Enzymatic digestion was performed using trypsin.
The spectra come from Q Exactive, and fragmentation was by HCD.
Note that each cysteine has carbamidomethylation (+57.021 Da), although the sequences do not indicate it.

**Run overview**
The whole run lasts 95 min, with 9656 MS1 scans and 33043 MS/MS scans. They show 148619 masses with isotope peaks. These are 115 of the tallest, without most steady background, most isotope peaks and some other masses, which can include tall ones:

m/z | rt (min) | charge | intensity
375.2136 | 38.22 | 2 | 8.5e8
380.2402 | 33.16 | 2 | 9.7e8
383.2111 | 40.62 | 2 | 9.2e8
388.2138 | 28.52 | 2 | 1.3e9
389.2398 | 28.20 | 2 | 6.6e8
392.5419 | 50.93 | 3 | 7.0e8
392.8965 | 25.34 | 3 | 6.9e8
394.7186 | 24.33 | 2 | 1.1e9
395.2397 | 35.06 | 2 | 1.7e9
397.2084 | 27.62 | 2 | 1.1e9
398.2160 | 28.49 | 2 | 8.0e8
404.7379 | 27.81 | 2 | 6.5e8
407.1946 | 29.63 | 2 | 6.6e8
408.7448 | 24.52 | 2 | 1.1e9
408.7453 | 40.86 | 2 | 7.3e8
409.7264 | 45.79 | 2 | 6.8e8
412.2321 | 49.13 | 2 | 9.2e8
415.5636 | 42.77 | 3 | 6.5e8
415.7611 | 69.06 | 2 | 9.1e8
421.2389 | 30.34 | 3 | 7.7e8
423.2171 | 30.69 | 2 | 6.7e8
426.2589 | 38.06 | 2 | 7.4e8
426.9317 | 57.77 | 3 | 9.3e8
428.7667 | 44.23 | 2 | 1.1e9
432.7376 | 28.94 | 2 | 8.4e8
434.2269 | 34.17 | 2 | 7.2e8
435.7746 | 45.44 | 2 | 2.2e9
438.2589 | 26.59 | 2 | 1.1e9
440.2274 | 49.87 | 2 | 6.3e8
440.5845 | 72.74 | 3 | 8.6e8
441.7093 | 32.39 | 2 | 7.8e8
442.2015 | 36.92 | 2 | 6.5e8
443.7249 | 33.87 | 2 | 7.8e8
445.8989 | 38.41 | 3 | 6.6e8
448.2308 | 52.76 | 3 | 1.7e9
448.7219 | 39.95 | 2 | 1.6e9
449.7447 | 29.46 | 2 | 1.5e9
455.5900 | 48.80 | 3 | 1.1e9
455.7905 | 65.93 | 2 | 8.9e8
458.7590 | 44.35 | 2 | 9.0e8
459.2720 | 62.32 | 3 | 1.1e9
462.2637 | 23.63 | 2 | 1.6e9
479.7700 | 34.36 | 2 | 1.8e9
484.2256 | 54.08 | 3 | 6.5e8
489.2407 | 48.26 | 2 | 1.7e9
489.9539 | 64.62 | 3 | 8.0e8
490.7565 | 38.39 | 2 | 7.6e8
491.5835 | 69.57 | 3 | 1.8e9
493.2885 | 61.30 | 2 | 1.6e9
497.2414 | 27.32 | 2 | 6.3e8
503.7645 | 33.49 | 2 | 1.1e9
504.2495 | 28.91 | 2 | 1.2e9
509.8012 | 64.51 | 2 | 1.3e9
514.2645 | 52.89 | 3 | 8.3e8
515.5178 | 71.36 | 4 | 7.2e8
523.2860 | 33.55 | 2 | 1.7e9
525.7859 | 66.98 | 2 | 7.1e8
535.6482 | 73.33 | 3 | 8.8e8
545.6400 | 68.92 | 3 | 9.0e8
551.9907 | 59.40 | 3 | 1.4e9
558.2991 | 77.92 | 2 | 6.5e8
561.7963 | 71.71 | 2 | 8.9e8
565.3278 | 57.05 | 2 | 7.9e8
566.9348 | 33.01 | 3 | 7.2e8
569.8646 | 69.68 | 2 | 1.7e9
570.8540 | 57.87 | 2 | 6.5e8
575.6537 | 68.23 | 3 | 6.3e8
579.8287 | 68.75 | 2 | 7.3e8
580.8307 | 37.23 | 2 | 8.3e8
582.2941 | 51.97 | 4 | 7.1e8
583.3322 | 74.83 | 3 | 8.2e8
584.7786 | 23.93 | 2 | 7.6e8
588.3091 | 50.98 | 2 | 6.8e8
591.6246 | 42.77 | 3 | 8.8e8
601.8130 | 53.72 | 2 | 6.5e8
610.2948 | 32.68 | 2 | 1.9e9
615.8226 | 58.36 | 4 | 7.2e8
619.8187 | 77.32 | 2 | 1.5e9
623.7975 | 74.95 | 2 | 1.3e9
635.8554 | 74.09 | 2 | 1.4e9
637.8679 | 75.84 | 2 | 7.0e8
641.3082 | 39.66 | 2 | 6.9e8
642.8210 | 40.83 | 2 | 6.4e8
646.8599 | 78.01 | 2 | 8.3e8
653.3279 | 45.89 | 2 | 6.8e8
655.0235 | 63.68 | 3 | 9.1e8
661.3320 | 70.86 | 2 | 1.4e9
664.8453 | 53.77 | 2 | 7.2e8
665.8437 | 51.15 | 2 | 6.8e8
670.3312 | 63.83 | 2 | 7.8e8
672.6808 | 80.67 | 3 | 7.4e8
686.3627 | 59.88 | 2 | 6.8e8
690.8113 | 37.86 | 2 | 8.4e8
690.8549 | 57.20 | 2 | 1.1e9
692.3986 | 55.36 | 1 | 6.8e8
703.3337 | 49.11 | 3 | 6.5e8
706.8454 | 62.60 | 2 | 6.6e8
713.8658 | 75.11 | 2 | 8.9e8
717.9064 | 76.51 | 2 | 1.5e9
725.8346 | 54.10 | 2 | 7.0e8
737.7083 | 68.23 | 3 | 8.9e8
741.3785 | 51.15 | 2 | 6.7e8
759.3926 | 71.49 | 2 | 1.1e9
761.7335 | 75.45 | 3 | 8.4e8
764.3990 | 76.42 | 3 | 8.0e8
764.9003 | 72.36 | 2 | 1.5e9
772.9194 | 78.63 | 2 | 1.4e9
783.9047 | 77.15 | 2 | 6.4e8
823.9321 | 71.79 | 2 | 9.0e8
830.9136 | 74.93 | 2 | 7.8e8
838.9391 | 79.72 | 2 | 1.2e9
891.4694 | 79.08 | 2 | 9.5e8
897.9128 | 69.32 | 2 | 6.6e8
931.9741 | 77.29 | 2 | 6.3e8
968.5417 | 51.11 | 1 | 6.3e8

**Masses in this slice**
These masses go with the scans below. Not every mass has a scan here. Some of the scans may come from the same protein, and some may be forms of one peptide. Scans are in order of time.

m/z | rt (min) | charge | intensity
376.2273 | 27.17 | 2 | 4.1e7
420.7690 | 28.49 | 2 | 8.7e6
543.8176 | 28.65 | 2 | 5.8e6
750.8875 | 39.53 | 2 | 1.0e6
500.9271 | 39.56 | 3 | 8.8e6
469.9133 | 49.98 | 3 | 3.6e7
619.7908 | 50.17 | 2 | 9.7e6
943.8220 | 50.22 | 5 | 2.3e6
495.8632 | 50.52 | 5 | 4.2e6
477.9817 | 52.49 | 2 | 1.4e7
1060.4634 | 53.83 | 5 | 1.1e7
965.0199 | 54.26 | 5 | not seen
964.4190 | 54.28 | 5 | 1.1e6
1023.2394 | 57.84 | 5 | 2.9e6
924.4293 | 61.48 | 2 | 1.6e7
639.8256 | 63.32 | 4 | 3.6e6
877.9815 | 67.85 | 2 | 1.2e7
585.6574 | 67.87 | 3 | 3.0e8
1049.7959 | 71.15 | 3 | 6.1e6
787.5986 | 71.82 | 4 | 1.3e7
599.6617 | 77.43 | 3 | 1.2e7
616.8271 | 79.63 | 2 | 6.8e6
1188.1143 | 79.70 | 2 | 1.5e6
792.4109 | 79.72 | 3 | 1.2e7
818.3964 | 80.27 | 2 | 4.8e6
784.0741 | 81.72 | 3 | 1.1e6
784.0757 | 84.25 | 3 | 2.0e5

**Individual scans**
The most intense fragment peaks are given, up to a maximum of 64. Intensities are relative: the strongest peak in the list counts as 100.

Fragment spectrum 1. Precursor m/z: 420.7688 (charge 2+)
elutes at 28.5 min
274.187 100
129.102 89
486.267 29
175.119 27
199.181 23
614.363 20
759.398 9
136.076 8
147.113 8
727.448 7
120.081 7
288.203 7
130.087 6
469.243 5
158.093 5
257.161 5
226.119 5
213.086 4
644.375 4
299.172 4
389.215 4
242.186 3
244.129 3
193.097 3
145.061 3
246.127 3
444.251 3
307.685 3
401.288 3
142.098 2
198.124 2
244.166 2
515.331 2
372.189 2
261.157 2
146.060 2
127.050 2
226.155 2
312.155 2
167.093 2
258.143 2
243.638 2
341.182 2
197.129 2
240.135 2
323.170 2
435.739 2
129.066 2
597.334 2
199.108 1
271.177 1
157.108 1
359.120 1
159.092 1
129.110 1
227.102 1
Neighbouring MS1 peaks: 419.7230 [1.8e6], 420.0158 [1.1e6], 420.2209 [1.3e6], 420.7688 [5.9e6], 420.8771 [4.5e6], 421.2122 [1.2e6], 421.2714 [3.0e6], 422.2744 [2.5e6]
Annotation:
m/z 274.187: y2
m/z 486.267: y4
m/z 175.119: y1
m/z 199.181: a2
m/z 614.363: y5
m/z 727.448: y6
m/z 469.243: y4-NH3
m/z 158.093: y1-NH3
m/z 257.161: y2-NH3
m/z 213.086: internal-PD
m/z 299.172: y5-NH3^2+
m/z 389.215: y3
m/z 242.186: internal-IK
m/z 307.685: y5^2+
m/z 372.189: y3-NH3
m/z 226.155: internal-KP
m/z 312.155: internal-PDV
m/z 243.638: y4^2+
m/z 341.182: internal-KPD
m/z 597.334: y5-NH3
m/z 157.108: y1-H2O
ID: IIKPDVR, 98%

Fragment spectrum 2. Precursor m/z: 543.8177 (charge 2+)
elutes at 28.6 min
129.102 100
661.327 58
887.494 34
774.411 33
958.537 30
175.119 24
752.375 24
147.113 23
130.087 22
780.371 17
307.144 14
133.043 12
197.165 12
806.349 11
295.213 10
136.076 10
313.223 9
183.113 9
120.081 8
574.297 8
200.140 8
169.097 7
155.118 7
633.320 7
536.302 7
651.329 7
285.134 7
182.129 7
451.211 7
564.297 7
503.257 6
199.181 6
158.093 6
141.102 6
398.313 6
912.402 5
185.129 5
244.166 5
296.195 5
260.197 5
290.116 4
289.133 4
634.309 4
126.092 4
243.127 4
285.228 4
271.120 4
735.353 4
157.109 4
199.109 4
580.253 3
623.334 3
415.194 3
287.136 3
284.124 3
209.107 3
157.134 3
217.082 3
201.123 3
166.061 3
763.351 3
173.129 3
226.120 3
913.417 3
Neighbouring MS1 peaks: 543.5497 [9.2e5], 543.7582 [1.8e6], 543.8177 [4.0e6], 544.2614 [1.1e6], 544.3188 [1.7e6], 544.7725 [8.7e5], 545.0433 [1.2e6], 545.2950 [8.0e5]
Annotation:
m/z 661.327: y6
m/z 887.494: y8
m/z 774.411: y7
m/z 958.537: y9
m/z 175.119: y1
m/z 295.213: b3-H2O
m/z 313.223: b3
m/z 183.113: b2-NH3
m/z 574.297: y5
m/z 200.140: b2
m/z 182.129: b2-H2O
m/z 503.257: y4
m/z 158.093: y1-NH3
m/z 296.195: b3-NH3
m/z 285.228: a3
m/z 157.109: y1-H2O
m/z 415.194: y3-NH3
m/z 287.136: y2-NH3
ID: KALISAAQER, 99%

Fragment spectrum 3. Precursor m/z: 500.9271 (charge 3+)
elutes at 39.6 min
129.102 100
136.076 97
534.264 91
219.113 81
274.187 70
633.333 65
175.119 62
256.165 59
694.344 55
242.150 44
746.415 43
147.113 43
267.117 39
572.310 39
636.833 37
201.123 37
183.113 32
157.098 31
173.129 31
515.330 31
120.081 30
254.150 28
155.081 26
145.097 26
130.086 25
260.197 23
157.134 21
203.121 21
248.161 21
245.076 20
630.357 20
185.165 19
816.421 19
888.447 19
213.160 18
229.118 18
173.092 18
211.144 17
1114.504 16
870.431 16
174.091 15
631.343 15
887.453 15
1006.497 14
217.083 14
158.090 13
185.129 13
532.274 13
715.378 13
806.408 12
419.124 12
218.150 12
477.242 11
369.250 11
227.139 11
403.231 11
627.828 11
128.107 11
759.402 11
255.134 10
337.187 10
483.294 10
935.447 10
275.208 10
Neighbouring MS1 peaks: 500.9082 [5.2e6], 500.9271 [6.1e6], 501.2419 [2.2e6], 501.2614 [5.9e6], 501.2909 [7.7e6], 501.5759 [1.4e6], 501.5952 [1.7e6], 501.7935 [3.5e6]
Annotation:
m/z 274.187: y2
m/z 175.119: y1
m/z 694.344: y11^2+
m/z 572.310: y9^2+
m/z 636.833: y10^2+
m/z 201.123: a2
m/z 888.447: y7
m/z 229.118: b2
m/z 870.431: b7
m/z 631.343: y5
m/z 158.090: y1-NH3
m/z 532.274: y4
m/z 403.231: y3
m/z 627.828: y10-H2O^2+
m/z 759.402: y6
ID: LN[Deamidated]EVREQVEEVR, 99%

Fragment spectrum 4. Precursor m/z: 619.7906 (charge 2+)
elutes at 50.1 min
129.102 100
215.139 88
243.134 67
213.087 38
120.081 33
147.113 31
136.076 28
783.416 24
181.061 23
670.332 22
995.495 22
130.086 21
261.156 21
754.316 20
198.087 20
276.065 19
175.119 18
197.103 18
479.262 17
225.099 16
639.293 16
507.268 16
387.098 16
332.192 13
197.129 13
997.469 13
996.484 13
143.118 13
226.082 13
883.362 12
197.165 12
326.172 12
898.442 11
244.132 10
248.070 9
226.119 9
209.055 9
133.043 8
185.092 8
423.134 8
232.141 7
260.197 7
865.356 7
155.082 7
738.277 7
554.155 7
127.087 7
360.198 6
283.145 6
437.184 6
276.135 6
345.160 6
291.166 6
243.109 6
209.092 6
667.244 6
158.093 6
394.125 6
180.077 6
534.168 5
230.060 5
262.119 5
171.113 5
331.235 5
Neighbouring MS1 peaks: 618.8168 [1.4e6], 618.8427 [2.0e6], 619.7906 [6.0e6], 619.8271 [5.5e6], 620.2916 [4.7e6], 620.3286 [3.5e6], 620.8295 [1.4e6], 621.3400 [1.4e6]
Annotation:
m/z 129.102: y1-H2O
m/z 215.139: a2
m/z 243.134: b2
m/z 120.081: immonium F
m/z 147.113: y1
m/z 130.086: y1-NH3
m/z 261.156: y2
m/z 754.316: y6
m/z 479.262: y4
m/z 639.293: y5
m/z 332.192: y3
m/z 883.362: y7
m/z 244.132: y2-NH3
m/z 133.043: immonium C(cam)
m/z 423.134: internal-DCF
m/z 865.356: y7-H2O
ID: LEIEDCFANK, 99%

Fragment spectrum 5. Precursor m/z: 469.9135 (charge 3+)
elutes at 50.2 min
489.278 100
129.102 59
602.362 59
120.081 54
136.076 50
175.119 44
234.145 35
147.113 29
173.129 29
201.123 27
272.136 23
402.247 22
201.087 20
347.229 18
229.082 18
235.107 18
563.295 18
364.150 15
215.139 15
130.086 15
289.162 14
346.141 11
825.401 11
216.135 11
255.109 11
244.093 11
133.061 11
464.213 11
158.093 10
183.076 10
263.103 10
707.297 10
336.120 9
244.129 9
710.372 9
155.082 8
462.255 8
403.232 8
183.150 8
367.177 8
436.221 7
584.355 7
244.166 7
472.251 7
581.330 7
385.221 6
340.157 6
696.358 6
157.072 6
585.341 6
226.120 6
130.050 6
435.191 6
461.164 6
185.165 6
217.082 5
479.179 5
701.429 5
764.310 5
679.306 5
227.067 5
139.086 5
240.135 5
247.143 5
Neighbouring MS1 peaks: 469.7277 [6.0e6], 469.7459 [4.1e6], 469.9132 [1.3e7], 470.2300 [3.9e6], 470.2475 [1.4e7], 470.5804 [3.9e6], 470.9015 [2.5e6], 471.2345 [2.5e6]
Annotation:
m/z 489.278: y4
m/z 602.362: y5
m/z 136.076: immonium Y
m/z 175.119: y1
m/z 272.136: y2-NH3
m/z 402.247: y3
m/z 235.107: b4-H2O^2+
m/z 289.162: y2
m/z 244.093: b2
m/z 464.213: internal-KDGY
m/z 158.093: y1-NH3
m/z 707.297: b6
m/z 336.120: internal-DGY
m/z 584.355: y5-H2O
m/z 472.251: y4-NH3
m/z 385.221: y3-NH3
m/z 585.341: y5-NH3
m/z 701.429: y6
m/z 679.306: a6
m/z 227.067: b2-NH3
ID: DQKDGYVLSLNR, 99%

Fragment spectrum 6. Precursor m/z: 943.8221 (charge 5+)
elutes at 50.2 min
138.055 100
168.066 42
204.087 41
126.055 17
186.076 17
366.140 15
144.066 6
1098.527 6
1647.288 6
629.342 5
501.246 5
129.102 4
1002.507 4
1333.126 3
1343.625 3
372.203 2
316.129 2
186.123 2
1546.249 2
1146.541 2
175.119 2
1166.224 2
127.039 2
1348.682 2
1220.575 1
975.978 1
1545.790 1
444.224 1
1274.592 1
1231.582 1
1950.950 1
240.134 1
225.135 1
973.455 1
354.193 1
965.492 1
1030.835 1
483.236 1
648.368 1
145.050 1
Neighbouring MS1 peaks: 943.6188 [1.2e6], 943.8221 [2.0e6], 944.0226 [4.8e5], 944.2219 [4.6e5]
Annotation: none
ID: not identified

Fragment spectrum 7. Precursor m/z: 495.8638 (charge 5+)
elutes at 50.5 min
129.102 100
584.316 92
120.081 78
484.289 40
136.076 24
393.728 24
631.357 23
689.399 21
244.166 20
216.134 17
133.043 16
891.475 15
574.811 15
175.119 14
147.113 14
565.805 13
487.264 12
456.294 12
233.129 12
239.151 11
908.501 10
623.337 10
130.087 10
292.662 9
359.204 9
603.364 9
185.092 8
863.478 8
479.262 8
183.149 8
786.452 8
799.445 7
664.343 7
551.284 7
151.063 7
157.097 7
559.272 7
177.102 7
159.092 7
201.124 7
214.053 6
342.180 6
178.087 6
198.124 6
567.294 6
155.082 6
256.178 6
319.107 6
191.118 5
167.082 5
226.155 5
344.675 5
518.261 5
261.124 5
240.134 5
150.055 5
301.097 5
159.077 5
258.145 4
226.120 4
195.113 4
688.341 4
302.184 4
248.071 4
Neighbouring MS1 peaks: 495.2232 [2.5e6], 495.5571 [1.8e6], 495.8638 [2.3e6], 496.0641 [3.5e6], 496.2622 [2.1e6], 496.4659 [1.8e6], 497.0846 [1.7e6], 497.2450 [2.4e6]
Annotation:
m/z 584.316: y6
m/z 120.081: b2-NH3^2+
m/z 484.289: b4
m/z 136.076: immonium Y
m/z 631.357: b5
m/z 216.134: internal-SK
m/z 133.043: immonium C(cam)
m/z 891.475: b7
m/z 574.811: b9^2+
m/z 175.119: y1
m/z 565.805: b9-H2O^2+
m/z 487.264: y5
m/z 456.294: a4
m/z 233.129: internal-PY-CO
m/z 239.151: b2-NH3
m/z 623.337: b10^2+
m/z 292.662: y6^2+
m/z 359.204: y3
m/z 603.364: a5
m/z 185.092: internal-PS
m/z 863.478: a7
m/z 479.262: y10^2+
m/z 799.445: y8
m/z 664.343: y13^2+
m/z 157.097: internal-PS-CO
m/z 559.272: y11^2+
m/z 342.180: y3-NH3
m/z 198.124: internal-SK-H2O
m/z 567.294: y6-NH3
m/z 155.082: internal-PG
m/z 256.178: b2
m/z 319.107: internal-CSA
m/z 167.082: internal-PS-H2O
m/z 226.155: internal-KP
m/z 518.261: internal-PYKE
m/z 261.124: internal-PY
m/z 240.134: internal-KE-H2O
m/z 301.097: internal-CSA-H2O
m/z 159.077: internal-SA
m/z 258.145: internal-KE
m/z 226.120: internal-PGA
m/z 248.071: internal-CS
ID: VRVEFPYKEPLCSASKPGAPSR, 99%

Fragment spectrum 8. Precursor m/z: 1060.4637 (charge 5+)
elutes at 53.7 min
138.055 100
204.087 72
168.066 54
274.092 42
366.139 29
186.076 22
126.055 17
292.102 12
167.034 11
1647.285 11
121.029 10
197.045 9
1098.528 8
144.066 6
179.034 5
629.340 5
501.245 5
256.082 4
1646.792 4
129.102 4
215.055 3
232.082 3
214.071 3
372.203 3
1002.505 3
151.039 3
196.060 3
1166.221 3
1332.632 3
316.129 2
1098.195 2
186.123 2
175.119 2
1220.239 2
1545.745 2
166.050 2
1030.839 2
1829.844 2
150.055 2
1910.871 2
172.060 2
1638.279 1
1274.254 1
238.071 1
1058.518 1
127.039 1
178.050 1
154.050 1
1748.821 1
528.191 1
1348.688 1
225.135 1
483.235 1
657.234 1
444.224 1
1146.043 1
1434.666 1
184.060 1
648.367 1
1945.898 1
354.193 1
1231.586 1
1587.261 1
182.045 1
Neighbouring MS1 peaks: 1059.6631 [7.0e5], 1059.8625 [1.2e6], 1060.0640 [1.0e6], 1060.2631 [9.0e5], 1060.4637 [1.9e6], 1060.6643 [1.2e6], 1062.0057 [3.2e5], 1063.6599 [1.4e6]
Annotation: none
ID: no confident match

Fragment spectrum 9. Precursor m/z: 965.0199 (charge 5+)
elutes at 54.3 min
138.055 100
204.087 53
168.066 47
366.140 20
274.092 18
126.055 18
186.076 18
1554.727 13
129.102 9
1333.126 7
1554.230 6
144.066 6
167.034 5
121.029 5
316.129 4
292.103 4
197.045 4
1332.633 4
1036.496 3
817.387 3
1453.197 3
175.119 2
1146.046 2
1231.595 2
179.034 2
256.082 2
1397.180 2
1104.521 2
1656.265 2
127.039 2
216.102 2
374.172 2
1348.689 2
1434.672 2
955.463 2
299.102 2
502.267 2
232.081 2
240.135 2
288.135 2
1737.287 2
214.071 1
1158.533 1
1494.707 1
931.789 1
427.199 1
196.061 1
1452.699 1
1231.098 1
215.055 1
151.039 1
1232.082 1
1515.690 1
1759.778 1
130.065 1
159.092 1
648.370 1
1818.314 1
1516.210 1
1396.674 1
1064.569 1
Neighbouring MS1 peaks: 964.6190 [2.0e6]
Annotation:
m/z 138.055: ox HexNAc fragment
m/z 204.087: ox HexNAc
m/z 168.066: ox HexNAc-2H2O
m/z 366.140: ox HexHexNAc
m/z 186.076: ox HexNAc-H2O
m/z 1554.727: Y1^2+ 13C
m/z 1554.230: Y1^2+
m/z 144.066: ox HexNAc fragment
m/z 316.129: b2
m/z 1036.496: Y1^3+
m/z 817.387: b6
m/z 1453.197: Y0^2+ 13C
m/z 175.119: y1
m/z 1231.595: y21^2+ 13C
m/z 374.172: internal-PFE
m/z 502.267: internal-EKPF
m/z 288.135: a2
m/z 427.199: b3-NH3
m/z 1452.699: Y0^2+
m/z 1231.098: y21^2+
m/z 1759.778: b14
m/z 159.092: immonium W
m/z 648.370: y6
ID: WEKPFEPENTKEEDFHVNATTTVR, glycosylated (about 1915 Da of glycan, composition uncertain), taking the precursor as the M+2 isotope peak, 90%

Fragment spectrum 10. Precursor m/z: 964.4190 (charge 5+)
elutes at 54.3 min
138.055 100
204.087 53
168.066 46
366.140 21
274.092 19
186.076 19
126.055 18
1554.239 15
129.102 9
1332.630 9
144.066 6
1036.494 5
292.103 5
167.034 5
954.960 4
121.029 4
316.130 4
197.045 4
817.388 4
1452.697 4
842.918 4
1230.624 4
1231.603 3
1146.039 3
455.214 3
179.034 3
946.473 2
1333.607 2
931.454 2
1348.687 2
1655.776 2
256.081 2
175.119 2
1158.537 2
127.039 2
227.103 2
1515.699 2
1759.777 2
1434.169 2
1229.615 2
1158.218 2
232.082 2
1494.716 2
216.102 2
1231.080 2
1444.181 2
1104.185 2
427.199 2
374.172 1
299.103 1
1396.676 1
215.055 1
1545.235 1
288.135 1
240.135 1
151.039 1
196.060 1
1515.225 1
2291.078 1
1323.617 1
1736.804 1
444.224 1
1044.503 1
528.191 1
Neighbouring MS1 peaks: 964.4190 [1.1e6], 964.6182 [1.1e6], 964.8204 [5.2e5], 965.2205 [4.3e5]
Annotation:
m/z 138.055: ox HexNAc fragment
m/z 204.087: ox HexNAc
m/z 168.066: ox HexNAc-2H2O
m/z 366.140: ox HexHexNAc
m/z 274.092: ox NeuAc-H2O
m/z 186.076: ox HexNAc-H2O
m/z 1554.239: Y1^2+
m/z 144.066: ox HexNAc fragment
m/z 1036.494: Y1^3+
m/z 292.103: ox NeuAc
m/z 316.130: b2
m/z 817.388: b6
m/z 1452.697: Y0^2+
m/z 931.454: y16^2+
m/z 1655.776: Y2^2+
m/z 175.119: y1
m/z 227.103: internal-EP
m/z 1515.699: b12
m/z 1759.777: b14
m/z 1231.080: y21^2+
m/z 1104.185: Y2^3+
m/z 427.199: b3-NH3
m/z 374.172: internal-PFE
m/z 288.135: a2
m/z 1736.804: Y3^2+
m/z 444.224: b3
m/z 1044.503: y18^2+
m/z 528.191: ox Hex2HexNAc
ID: WEKPFEPENTKEEDFHVN[Glycan:HexNAc4Hex5NeuAc1]ATTTVR, 90%

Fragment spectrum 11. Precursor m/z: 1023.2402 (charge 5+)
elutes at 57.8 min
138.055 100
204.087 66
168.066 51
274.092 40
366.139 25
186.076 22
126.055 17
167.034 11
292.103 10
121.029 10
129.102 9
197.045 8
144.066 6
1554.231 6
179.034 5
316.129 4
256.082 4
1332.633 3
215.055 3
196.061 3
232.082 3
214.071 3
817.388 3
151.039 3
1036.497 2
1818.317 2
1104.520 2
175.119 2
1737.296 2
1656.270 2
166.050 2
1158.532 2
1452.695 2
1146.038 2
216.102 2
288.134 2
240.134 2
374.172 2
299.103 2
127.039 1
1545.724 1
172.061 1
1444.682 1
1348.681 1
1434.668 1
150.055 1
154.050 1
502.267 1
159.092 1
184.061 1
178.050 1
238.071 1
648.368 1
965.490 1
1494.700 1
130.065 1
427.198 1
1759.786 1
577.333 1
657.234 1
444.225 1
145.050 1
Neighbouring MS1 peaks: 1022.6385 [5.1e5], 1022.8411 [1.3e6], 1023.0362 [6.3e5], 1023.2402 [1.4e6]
Annotation:
m/z 138.055: ox HexNAc fragment
m/z 204.087: ox HexNAc
m/z 168.066: ox HexNAc-2H2O
m/z 274.092: ox NeuAc-H2O
m/z 366.139: ox HexHexNAc
m/z 186.076: ox HexNAc-H2O
m/z 292.103: ox NeuAc
m/z 144.066: ox HexNAc fragment
m/z 1554.231: Y1^2+
m/z 316.129: b2
m/z 817.388: b6
m/z 1036.497: Y1^3+
m/z 175.119: y1
m/z 1452.695: Y0^2+
m/z 288.134: a2
m/z 374.172: internal-PFE
m/z 502.267: internal-EKPF
m/z 159.092: immonium W
m/z 648.368: y6
m/z 427.198: b3-NH3
m/z 1759.786: b14
m/z 577.333: y5
m/z 657.234: ox HexHexNAcNeuAc
m/z 444.225: b3
ID: WEKPFEPENTKEEDFHVNATTTVR carrying about 2206 Da of N-glycan of unsettled composition, taking the precursor as the M+2 isotope peak, 90%

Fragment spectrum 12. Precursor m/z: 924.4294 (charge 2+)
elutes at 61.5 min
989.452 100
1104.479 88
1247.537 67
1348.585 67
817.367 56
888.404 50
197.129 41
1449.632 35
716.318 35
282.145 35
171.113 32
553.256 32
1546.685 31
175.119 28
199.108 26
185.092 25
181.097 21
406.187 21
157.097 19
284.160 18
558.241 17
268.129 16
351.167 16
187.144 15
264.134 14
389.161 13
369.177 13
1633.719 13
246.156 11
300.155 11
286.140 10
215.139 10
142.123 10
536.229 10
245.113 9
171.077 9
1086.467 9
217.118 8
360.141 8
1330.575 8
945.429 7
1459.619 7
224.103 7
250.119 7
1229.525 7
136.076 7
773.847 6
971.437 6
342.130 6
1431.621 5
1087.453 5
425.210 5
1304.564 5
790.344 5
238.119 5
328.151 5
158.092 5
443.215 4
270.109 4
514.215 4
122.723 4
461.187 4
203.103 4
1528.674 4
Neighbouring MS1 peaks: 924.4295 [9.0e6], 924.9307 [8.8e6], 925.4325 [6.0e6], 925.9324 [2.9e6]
Annotation:
m/z 989.452: y8
m/z 1104.479: y9
m/z 817.367: y6
m/z 888.404: y7
m/z 197.129: b2-H2O
m/z 716.318: y5
m/z 282.145: internal-TTP-H2O
m/z 171.113: internal-TP-CO
m/z 553.256: y4
m/z 175.119: y1
m/z 199.108: internal-TP
m/z 185.092: internal-TT-H2O
m/z 181.097: internal-TP-H2O
m/z 406.187: y3
m/z 187.144: a2
m/z 389.161: y3-NH3
m/z 1633.719: y14
m/z 246.156: y2
m/z 300.155: internal-TTP
m/z 215.139: b2
m/z 536.229: y4-NH3
m/z 1086.467: y9-H2O
m/z 136.076: immonium Y
m/z 971.437: y8-H2O
m/z 1087.453: y9-NH3
m/z 158.092: y1-NH3
m/z 203.103: internal-TT
ID: ITTPTTEDTATYFCAR, 98%

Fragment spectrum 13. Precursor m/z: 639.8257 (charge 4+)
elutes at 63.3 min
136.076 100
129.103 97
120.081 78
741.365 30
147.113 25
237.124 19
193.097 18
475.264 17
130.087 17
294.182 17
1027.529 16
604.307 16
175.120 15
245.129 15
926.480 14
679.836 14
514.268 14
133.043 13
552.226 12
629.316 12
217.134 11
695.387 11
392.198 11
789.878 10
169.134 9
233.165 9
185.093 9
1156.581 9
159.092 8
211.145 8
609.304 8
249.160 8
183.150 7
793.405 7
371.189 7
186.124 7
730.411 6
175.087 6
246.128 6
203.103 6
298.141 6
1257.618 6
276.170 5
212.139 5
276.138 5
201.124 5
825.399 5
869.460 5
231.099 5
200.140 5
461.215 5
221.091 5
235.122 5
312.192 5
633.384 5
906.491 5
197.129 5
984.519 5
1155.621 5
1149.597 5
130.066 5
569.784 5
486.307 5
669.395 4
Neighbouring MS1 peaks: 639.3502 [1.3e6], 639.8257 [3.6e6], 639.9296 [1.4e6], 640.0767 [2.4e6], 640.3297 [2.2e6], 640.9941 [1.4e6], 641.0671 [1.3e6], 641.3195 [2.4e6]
Annotation:
m/z 136.076: immonium Y
m/z 120.081: immonium F
m/z 741.365: y6
m/z 193.097: internal-GY-CO
m/z 475.264: y4
m/z 1027.529: y9
m/z 604.307: y5
m/z 175.120: y1
m/z 245.129: internal-PF
m/z 926.480: y8
m/z 679.836: y12^2+
m/z 514.268: y9^2+
m/z 133.043: immonium C(cam)
m/z 552.226: internal-PFFC
m/z 629.316: y11^2+
m/z 217.134: internal-PF-CO
m/z 392.198: internal-PFF
m/z 789.878: y14^2+
m/z 185.093: internal-TT-H2O
m/z 1156.581: y10
m/z 211.145: internal-LP
m/z 183.150: internal-LP-CO
m/z 793.405: b6
m/z 371.189: y6^2+
m/z 186.124: internal-GK
m/z 203.103: internal-TT
m/z 1257.618: y11
m/z 276.170: y2
m/z 825.399: y15^2+
m/z 869.460: y7
m/z 231.099: internal-TE
m/z 221.091: internal-GY
m/z 633.384: b5
m/z 906.491: b7
m/z 569.784: y10-H2O^2+
m/z 486.307: b4
ID: KLPFFCLAGYTTETGKHEAQTR selected as M+1, 99%

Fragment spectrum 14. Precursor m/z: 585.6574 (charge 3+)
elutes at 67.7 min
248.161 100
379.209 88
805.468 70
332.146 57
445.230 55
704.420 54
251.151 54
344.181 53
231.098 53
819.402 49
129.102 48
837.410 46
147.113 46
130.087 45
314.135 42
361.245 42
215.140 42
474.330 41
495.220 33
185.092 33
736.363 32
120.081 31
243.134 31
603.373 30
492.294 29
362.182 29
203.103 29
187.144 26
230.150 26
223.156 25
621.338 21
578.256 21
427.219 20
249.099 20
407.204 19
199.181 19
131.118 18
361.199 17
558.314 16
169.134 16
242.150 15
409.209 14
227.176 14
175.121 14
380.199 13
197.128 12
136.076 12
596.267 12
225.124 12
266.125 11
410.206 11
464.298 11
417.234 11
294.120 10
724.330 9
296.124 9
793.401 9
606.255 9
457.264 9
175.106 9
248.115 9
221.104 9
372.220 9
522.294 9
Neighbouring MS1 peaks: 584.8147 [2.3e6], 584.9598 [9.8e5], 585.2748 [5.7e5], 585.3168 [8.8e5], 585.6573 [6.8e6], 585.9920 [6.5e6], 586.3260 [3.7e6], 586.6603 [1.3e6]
Annotation:
m/z 248.161: y2
m/z 379.209: b3
m/z 805.468: y7
m/z 332.146: internal-TTE
m/z 445.230: internal-LTTE
m/z 704.420: y6
m/z 251.151: internal-HL
m/z 344.181: internal-TEL
m/z 231.098: internal-TE
m/z 819.402: b7-H2O
m/z 129.102: y1-H2O
m/z 837.410: b7
m/z 147.113: y1
m/z 130.087: y1-NH3
m/z 314.135: internal-TTE-H2O
m/z 361.245: y3
m/z 215.140: internal-TL
m/z 474.330: y4
m/z 495.220: internal-HLED
m/z 185.092: internal-TT-H2O
m/z 736.363: b6
m/z 243.134: internal-LE
m/z 603.373: y5
m/z 492.294: b4
m/z 362.182: b3-NH3
m/z 203.103: internal-TT
m/z 187.144: internal-TL-CO
m/z 230.150: y2-H2O
m/z 223.156: internal-HL-CO
m/z 621.338: b5
m/z 199.181: internal-LI-CO
m/z 361.199: b3-H2O
m/z 242.150: b2
m/z 227.176: internal-LI
m/z 197.128: internal-TL-H2O
m/z 225.124: b2-NH3
m/z 266.125: internal-QH
m/z 410.206: b7-H2O^2+
m/z 464.298: a4
m/z 417.234: internal-TLTT
m/z 457.264: internal-TELI
ID: LQHLEDTLTTELITK, 99%

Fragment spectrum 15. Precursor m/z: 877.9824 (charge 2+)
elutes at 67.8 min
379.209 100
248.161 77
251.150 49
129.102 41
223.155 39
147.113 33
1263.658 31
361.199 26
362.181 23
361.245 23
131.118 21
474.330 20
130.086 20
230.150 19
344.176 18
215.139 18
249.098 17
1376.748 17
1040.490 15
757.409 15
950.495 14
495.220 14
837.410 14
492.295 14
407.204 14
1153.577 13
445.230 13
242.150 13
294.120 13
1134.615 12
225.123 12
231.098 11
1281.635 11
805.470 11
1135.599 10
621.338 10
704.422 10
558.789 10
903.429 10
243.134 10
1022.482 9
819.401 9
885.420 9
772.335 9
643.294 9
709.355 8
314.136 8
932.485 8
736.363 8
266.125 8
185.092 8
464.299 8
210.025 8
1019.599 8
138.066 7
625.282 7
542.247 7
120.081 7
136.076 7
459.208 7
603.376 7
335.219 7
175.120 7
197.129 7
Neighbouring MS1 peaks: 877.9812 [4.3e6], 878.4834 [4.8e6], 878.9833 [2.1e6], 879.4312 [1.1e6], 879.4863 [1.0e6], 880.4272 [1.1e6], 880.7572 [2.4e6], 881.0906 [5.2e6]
The same neutral mass as scan 14, at another charge and at about the same time. Recurring here: scan 14's b7, y1, y2, y3, y4, y5, y6 and y7.
Annotation:
m/z 379.209: b3
m/z 248.161: y2
m/z 251.150: internal-HL
m/z 129.102: y1-H2O
m/z 223.155: internal-HL-CO
m/z 147.113: y1
m/z 1263.658: y11
m/z 361.199: b3-H2O
m/z 362.181: b3-NH3
m/z 361.245: y3
m/z 474.330: y4
m/z 130.086: y1-NH3
m/z 230.150: y2-H2O
m/z 215.139: internal-TL
m/z 1376.748: y12
m/z 757.409: y13^2+
m/z 950.495: b8
m/z 495.220: internal-HLED
m/z 837.410: b7
m/z 492.295: b4
m/z 445.230: internal-LTTE
m/z 242.150: b2
m/z 225.123: b2-NH3
m/z 231.098: internal-TE
m/z 1281.635: b11
m/z 805.470: y7
m/z 621.338: b5
m/z 704.422: y6
m/z 243.134: internal-LE
m/z 819.401: b7-H2O
m/z 932.485: b8-H2O
m/z 736.363: b6
m/z 266.125: internal-QH
m/z 464.299: a4
m/z 1019.599: y9
m/z 459.208: internal-LEDT
m/z 603.376: y5
m/z 197.129: internal-TL-H2O
ID: LQHLEDTLTTELITK, 99%

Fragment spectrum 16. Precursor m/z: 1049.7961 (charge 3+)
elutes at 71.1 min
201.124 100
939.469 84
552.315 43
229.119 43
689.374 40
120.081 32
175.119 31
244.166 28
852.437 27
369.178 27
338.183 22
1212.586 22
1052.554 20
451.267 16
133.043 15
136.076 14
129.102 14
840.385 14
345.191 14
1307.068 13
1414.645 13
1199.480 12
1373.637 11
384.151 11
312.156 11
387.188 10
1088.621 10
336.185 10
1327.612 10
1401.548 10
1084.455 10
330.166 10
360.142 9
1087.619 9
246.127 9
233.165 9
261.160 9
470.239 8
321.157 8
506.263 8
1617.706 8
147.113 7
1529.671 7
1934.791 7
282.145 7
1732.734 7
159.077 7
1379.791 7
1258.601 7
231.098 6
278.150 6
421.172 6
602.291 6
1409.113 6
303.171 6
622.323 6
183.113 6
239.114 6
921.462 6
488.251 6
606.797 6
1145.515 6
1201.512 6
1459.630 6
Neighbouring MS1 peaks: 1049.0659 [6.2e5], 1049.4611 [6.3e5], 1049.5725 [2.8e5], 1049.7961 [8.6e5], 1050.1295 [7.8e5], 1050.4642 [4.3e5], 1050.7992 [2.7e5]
Annotation:
m/z 201.124: a2
m/z 939.469: y7
m/z 552.315: y4
m/z 229.119: b2
m/z 689.374: y5
m/z 120.081: immonium F
m/z 175.119: y1
m/z 852.437: y6
m/z 369.178: b4-H2O
m/z 338.183: y2
m/z 1212.586: y9
m/z 1052.554: y8
m/z 451.267: y3
m/z 133.043: immonium C(cam)
m/z 136.076: immonium Y
m/z 345.191: y5^2+
m/z 1307.068: y21^2+
m/z 1414.645: y11
m/z 1373.637: b12
m/z 312.156: b3-H2O
m/z 387.188: b4
m/z 336.185: y5-H2O^2+
m/z 1327.612: y10
m/z 330.166: b3
m/z 470.239: y7^2+
m/z 321.157: y2-NH3
m/z 1617.706: b14
m/z 1529.671: y12
m/z 1934.791: b17
m/z 1732.734: b15
m/z 159.077: internal-TG
m/z 1258.601: b11
m/z 1409.113: y23^2+
m/z 239.114: internal-HT
m/z 921.462: y7-H2O
m/z 606.797: y9^2+
m/z 1459.630: y24^2+
ID: DLTGFPDRLNEDEDDSDCISYHTIYR selected as M+1, 99%

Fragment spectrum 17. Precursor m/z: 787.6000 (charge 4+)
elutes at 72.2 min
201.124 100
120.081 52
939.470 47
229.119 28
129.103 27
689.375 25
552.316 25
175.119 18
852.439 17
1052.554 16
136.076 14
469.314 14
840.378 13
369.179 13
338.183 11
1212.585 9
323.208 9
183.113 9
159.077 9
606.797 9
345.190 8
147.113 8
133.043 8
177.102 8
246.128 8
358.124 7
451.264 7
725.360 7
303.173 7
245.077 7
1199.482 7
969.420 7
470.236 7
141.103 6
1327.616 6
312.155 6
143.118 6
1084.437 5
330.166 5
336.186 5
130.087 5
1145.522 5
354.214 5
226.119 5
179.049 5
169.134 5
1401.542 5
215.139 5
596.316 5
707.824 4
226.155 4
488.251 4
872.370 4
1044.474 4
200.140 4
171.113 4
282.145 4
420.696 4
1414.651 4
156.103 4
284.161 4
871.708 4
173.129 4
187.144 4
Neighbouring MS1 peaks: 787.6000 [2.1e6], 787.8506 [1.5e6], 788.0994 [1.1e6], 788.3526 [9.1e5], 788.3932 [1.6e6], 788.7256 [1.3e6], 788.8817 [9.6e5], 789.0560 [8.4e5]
Annotation:
m/z 201.124: a2
m/z 120.081: immonium F
m/z 939.470: y7
m/z 229.119: b2
m/z 689.375: y5
m/z 552.316: y4
m/z 175.119: y1
m/z 852.439: y6
m/z 1052.554: y8
m/z 136.076: immonium Y
m/z 369.179: b4-H2O
m/z 338.183: y2
m/z 1212.585: y9
m/z 159.077: internal-TG
m/z 606.797: y9^2+
m/z 345.190: y5^2+
m/z 133.043: immonium C(cam)
m/z 451.264: y3
m/z 725.360: internal-PDRLNE
m/z 245.077: internal-ED
m/z 470.236: y7^2+
m/z 1327.616: y10
m/z 312.155: b3-H2O
m/z 330.166: b3
m/z 336.186: y5-H2O^2+
m/z 215.139: internal-LT
m/z 596.316: internal-PDRLN
m/z 707.824: y11^2+
m/z 1414.651: y11
m/z 871.708: y21^3+
m/z 187.144: internal-LT-CO
ID: DLTGFPDRLNEDEDDSDCISYHTIYR selected as M+1, 98%

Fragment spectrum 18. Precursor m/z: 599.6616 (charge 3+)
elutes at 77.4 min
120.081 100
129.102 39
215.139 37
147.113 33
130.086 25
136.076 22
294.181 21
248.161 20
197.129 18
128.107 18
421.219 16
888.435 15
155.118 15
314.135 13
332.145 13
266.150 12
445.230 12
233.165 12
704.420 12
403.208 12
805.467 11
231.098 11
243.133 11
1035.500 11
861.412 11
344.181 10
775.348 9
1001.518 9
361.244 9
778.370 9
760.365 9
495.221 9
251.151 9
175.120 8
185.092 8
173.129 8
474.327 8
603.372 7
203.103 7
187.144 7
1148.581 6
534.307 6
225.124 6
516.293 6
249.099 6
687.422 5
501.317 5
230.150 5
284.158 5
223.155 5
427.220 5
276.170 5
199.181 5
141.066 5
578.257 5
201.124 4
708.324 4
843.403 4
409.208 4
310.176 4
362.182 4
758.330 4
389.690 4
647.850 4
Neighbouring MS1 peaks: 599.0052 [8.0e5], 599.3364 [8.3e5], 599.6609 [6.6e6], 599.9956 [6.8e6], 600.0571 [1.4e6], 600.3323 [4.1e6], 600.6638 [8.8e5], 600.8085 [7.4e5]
Compared with scan 14, the neutral mass is about 42.01 Da heavier. Shared peaks include that scan's y1, y2, y3, y4, y5, y6 and y7. Moved by the same mass: scan 14's b2 to 284.158, b3 to 421.219, b4 to 534.307, b6 to 778.370.
Annotation:
m/z 129.102: y1-H2O
m/z 147.113: y1
m/z 130.086: y1-NH3
m/z 248.161: y2
m/z 128.107: a1
m/z 421.219: b3
m/z 314.135: internal-TTE-H2O
m/z 332.145: internal-TTE
m/z 266.150: b2-H2O
m/z 445.230: internal-LTTE
m/z 704.420: y6
m/z 403.208: b3-H2O
m/z 805.467: y7
m/z 861.412: b7-H2O
m/z 344.181: internal-TEL
m/z 361.244: y3
m/z 778.370: b6
m/z 760.365: b6-H2O
m/z 495.221: internal-HLED
m/z 474.327: y4
m/z 603.372: y5
m/z 534.307: b4
m/z 516.293: b4-H2O
m/z 230.150: y2-H2O
m/z 284.158: b2
m/z 389.690: b6^2+
ID: [Acetyl]-LQHLEDTLTTELITK, 80% or something unlisted, 20%

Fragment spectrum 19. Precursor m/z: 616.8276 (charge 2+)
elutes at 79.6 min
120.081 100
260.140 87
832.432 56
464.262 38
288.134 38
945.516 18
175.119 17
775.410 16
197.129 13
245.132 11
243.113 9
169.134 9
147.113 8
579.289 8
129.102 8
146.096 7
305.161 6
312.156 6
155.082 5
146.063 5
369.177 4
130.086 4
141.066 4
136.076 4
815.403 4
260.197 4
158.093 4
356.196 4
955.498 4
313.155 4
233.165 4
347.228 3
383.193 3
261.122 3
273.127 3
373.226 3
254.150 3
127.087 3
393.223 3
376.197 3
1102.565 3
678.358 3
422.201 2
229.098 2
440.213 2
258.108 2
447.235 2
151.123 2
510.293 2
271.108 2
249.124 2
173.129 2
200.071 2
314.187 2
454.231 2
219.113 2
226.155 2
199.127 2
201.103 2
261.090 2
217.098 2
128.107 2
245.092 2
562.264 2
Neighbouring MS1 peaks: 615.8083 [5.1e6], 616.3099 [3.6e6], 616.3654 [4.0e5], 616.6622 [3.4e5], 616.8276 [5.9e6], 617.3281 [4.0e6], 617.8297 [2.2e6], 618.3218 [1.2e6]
Annotation:
m/z 120.081: immonium F
m/z 260.140: a2
m/z 832.432: y8
m/z 464.262: y4
m/z 288.134: b2
m/z 945.516: y9
m/z 175.119: y1
m/z 775.410: y7
m/z 197.129: internal-PV
m/z 169.134: internal-PV-CO
m/z 579.289: y5
m/z 305.161: y2-NH3
m/z 312.156: internal-PVD
m/z 155.082: internal-GP
m/z 369.177: internal-GPVD
m/z 141.066: b1
m/z 815.403: y8-NH3
m/z 158.093: y1-NH3
m/z 383.193: internal-PVDA
m/z 373.226: a3
m/z 254.150: internal-GPV
m/z 127.087: internal-GP-CO
m/z 393.223: y3
m/z 376.197: y3-NH3
m/z 678.358: y6
m/z 258.108: internal-DAA
m/z 447.235: y4-NH3
m/z 271.108: b2-NH3
m/z 454.231: internal-PVDAA
m/z 219.113: internal-AF
m/z 562.264: y5-NH3
ID: [Delta:H(2)C(2)]-NFIGPVDAAFR, 90%

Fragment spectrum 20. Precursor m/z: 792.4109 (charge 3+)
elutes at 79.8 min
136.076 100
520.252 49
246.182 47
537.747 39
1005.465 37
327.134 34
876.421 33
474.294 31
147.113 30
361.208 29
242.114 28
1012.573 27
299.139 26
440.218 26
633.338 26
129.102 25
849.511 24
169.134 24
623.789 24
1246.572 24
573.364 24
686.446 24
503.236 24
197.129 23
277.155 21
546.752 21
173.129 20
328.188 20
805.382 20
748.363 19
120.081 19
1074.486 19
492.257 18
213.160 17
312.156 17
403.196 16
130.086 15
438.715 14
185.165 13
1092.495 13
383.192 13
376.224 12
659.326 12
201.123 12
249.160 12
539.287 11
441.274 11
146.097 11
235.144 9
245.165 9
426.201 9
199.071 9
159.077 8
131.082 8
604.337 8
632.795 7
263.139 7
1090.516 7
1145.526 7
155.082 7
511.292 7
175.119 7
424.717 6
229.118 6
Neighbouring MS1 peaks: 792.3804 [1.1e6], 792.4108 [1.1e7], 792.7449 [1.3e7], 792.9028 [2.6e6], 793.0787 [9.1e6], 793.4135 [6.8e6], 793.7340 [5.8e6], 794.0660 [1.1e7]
Annotation:
m/z 136.076: immonium Y
m/z 520.252: b5
m/z 246.182: y2
m/z 537.747: b11-H2O^2+
m/z 1005.465: b10
m/z 327.134: internal-YY
m/z 876.421: b9
m/z 474.294: y4
m/z 147.113: y1
m/z 361.208: y3
m/z 1012.573: y8
m/z 299.139: internal-YY-CO
m/z 440.218: internal-YYL
m/z 633.338: b6
m/z 129.102: y1-H2O
m/z 849.511: y7
m/z 169.134: a2
m/z 623.789: b13-H2O^2+
m/z 1246.572: b13-H2O
m/z 573.364: y5
m/z 686.446: y6
m/z 503.236: b10^2+
m/z 197.129: b2
m/z 277.155: internal-YL
m/z 546.752: b11^2+
m/z 173.129: internal-TV-CO
m/z 328.188: internal-VLD
m/z 805.382: b8
m/z 748.363: b7
m/z 1074.486: b11-H2O
m/z 492.257: a5
m/z 213.160: internal-LV
m/z 312.156: b3
m/z 403.196: b8^2+
m/z 130.086: y1-NH3
m/z 438.715: b9^2+
m/z 185.165: internal-LV-CO
m/z 1092.495: b11
m/z 383.192: b4
m/z 376.224: internal-YLV
m/z 201.123: internal-TV
m/z 249.160: internal-YL-CO
m/z 539.287: internal-VYYL
m/z 441.274: internal-LVLD
m/z 235.144: internal-VY-CO
m/z 426.201: internal-VYY
m/z 159.077: internal-SA
m/z 131.082: internal-SA-CO
m/z 632.795: b13^2+
m/z 263.139: internal-VY
m/z 1145.526: b12-H2O
m/z 229.118: internal-LD
ID: [Delta:H(2)C(2)]-VADAHLDGAESATVYYLVLDVK, 90%

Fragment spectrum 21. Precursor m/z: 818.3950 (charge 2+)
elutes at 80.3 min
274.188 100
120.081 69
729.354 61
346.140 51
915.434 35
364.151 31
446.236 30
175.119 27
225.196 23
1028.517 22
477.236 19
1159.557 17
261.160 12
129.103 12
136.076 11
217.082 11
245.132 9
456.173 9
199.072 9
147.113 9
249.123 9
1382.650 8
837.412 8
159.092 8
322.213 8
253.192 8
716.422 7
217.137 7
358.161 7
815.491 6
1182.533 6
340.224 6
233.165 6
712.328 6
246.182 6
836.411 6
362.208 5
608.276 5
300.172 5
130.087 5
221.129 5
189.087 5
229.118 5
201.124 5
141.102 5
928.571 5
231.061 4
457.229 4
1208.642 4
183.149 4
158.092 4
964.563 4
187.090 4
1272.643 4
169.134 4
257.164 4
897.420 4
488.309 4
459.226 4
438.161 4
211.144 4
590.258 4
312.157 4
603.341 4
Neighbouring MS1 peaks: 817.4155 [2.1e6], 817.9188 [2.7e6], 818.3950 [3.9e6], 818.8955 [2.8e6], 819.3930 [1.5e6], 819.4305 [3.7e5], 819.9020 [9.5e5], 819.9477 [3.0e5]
Annotation:
m/z 274.188: y2
m/z 120.081: immonium F
m/z 729.354: y7
m/z 346.140: b3-H2O
m/z 915.434: y8
m/z 364.151: b3
m/z 446.236: y4
m/z 175.119: y1
m/z 1028.517: y9
m/z 477.236: b4
m/z 1159.557: y10
m/z 261.160: internal-FL
m/z 217.082: b2
m/z 245.132: internal-LM
m/z 456.173: internal-PADGD
m/z 199.072: b2-H2O
m/z 249.123: internal-TF
m/z 159.092: immonium W
m/z 217.137: internal-LM-CO
m/z 233.165: internal-FL-CO
m/z 712.328: y7-NH3
m/z 362.208: internal-TFL
m/z 608.276: b5
m/z 300.172: internal-LW
m/z 221.129: internal-TF-CO
m/z 189.087: a2
m/z 158.092: y1-NH3
m/z 1272.643: y11
m/z 257.164: y2-NH3
m/z 897.420: y8-H2O
m/z 459.226: b4-H2O
ID: DTFLMLWPADGDVR, 99%

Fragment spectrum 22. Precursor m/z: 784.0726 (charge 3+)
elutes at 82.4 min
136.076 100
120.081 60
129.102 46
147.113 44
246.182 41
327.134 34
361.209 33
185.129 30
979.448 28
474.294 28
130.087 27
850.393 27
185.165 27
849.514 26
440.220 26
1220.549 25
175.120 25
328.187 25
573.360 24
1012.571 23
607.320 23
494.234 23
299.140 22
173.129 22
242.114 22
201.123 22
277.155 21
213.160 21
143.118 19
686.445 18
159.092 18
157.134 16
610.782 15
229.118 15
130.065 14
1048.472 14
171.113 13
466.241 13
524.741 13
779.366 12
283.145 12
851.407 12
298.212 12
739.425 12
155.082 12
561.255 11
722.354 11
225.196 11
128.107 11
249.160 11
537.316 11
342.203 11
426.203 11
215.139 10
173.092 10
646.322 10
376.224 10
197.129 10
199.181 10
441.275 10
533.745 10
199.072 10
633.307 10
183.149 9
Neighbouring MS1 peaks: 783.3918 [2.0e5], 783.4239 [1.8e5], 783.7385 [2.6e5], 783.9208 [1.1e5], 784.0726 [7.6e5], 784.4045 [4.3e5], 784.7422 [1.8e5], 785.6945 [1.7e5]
Annotation:
m/z 136.076: immonium Y
m/z 129.102: y1-H2O
m/z 147.113: y1
m/z 246.182: y2
m/z 327.134: internal-YY
m/z 361.209: y3
m/z 979.448: b10
m/z 474.294: y4
m/z 130.087: y1-NH3
m/z 185.165: internal-LV-CO
m/z 849.514: y7
m/z 440.220: internal-YYL
m/z 1220.549: b13-H2O
m/z 328.187: internal-VLD
m/z 573.360: y5
m/z 1012.571: y8
m/z 607.320: b6
m/z 494.234: b5
m/z 299.140: internal-YY-CO
m/z 173.129: internal-TV-CO
m/z 201.123: internal-TV
m/z 277.155: internal-YL
m/z 213.160: internal-LV
m/z 143.118: a2
m/z 686.445: y6
m/z 610.782: b13-H2O^2+
m/z 229.118: internal-LD
m/z 1048.472: b11-H2O
m/z 171.113: b2
m/z 466.241: a5
m/z 524.741: b11-H2O^2+
m/z 779.366: b8
m/z 155.082: internal-AT-H2O
m/z 722.354: b7
m/z 249.160: internal-YL-CO
m/z 426.203: internal-VYY
m/z 173.092: internal-AT
m/z 376.224: internal-YLV
m/z 533.745: b11^2+
ID: VADAHLDGAESATVYYLVLDVK selected as M+1, 99%

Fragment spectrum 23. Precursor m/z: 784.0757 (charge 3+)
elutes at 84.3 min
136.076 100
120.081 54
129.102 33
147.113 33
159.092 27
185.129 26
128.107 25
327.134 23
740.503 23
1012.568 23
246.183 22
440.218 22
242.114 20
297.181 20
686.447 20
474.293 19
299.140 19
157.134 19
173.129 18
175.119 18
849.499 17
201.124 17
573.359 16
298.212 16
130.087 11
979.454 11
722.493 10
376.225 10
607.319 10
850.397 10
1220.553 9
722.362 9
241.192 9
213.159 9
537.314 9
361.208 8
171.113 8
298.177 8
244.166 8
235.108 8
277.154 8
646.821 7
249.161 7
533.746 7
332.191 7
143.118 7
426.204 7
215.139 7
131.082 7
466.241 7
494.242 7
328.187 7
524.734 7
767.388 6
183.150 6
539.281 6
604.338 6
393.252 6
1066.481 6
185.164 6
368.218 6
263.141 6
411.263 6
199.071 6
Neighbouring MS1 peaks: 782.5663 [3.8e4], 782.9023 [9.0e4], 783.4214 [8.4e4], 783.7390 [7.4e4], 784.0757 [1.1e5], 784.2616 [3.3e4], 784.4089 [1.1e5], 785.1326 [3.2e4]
Annotation:
m/z 136.076: immonium Y
m/z 129.102: y1-H2O
m/z 147.113: y1
m/z 1012.568: y8
m/z 246.183: y2
m/z 440.218: internal-YYL
m/z 686.447: y6
m/z 474.293: y4
m/z 849.499: y7
m/z 573.359: y5
m/z 130.087: y1-NH3
m/z 979.454: b10
m/z 376.225: internal-YLV
m/z 607.319: b6
m/z 850.397: b9
m/z 1220.553: b13-H2O
m/z 361.208: y3
m/z 171.113: b2
m/z 533.746: b11^2+
m/z 143.118: a2
m/z 426.204: internal-VYY
m/z 466.241: a5
m/z 494.242: b5
m/z 328.187: internal-VLD
m/z 524.734: b11-H2O^2+
m/z 1066.481: b11
ID: VADAHLDGAESATVYYLVLDVK selected as M+1, 99%

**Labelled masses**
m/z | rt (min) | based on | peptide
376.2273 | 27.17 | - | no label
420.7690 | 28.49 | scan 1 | IIKPDVR
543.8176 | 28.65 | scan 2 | KALISAAQER
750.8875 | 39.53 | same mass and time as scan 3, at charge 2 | LN[Deamidated]EVREQVEEVR
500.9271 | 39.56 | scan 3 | LN[Deamidated]EVREQVEEVR
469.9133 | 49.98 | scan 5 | DQKDGYVLSLNR
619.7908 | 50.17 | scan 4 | LEIEDCFANK
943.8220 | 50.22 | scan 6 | no label
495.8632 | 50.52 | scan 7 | VRVEFPYKEPLCSASKPGAPSR
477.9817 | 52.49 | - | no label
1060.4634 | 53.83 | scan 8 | no label
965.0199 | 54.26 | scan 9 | WEKPFEPENTKEEDFHVNATTTVR, glycosylated (about 1915 Da of glycan, composition uncertain), taking the precursor as the M+2 isotope peak
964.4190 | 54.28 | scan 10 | WEKPFEPENTKEEDFHVN[Glycan:HexNAc4Hex5NeuAc1]ATTTVR
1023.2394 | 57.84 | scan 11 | WEKPFEPENTKEEDFHVNATTTVR plus an N-glycan near 2206 Da; its composition is open, taking the precursor as the M+2 isotope peak
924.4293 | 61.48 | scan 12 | ITTPTTEDTATYFCAR
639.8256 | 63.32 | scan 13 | KLPFFCLAGYTTETGKHEAQTR selected as M+1
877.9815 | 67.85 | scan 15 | LQHLEDTLTTELITK
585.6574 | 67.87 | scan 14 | LQHLEDTLTTELITK
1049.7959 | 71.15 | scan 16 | DLTGFPDRLNEDEDDSDCISYHTIYR selected as M+1
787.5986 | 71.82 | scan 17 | DLTGFPDRLNEDEDDSDCISYHTIYR selected as M+1
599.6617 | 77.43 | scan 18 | [Acetyl]-LQHLEDTLTTELITK (uncertain)
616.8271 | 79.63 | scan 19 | [Delta:H(2)C(2)]-NFIGPVDAAFR
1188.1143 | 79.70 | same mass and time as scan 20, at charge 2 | [Delta:H(2)C(2)]-VADAHLDGAESATVYYLVLDVK
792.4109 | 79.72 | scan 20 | [Delta:H(2)C(2)]-VADAHLDGAESATVYYLVLDVK
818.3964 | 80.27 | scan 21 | DTFLMLWPADGDVR
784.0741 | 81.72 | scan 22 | VADAHLDGAESATVYYLVLDVK selected as M+1
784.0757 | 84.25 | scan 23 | VADAHLDGAESATVYYLVLDVK selected as M+1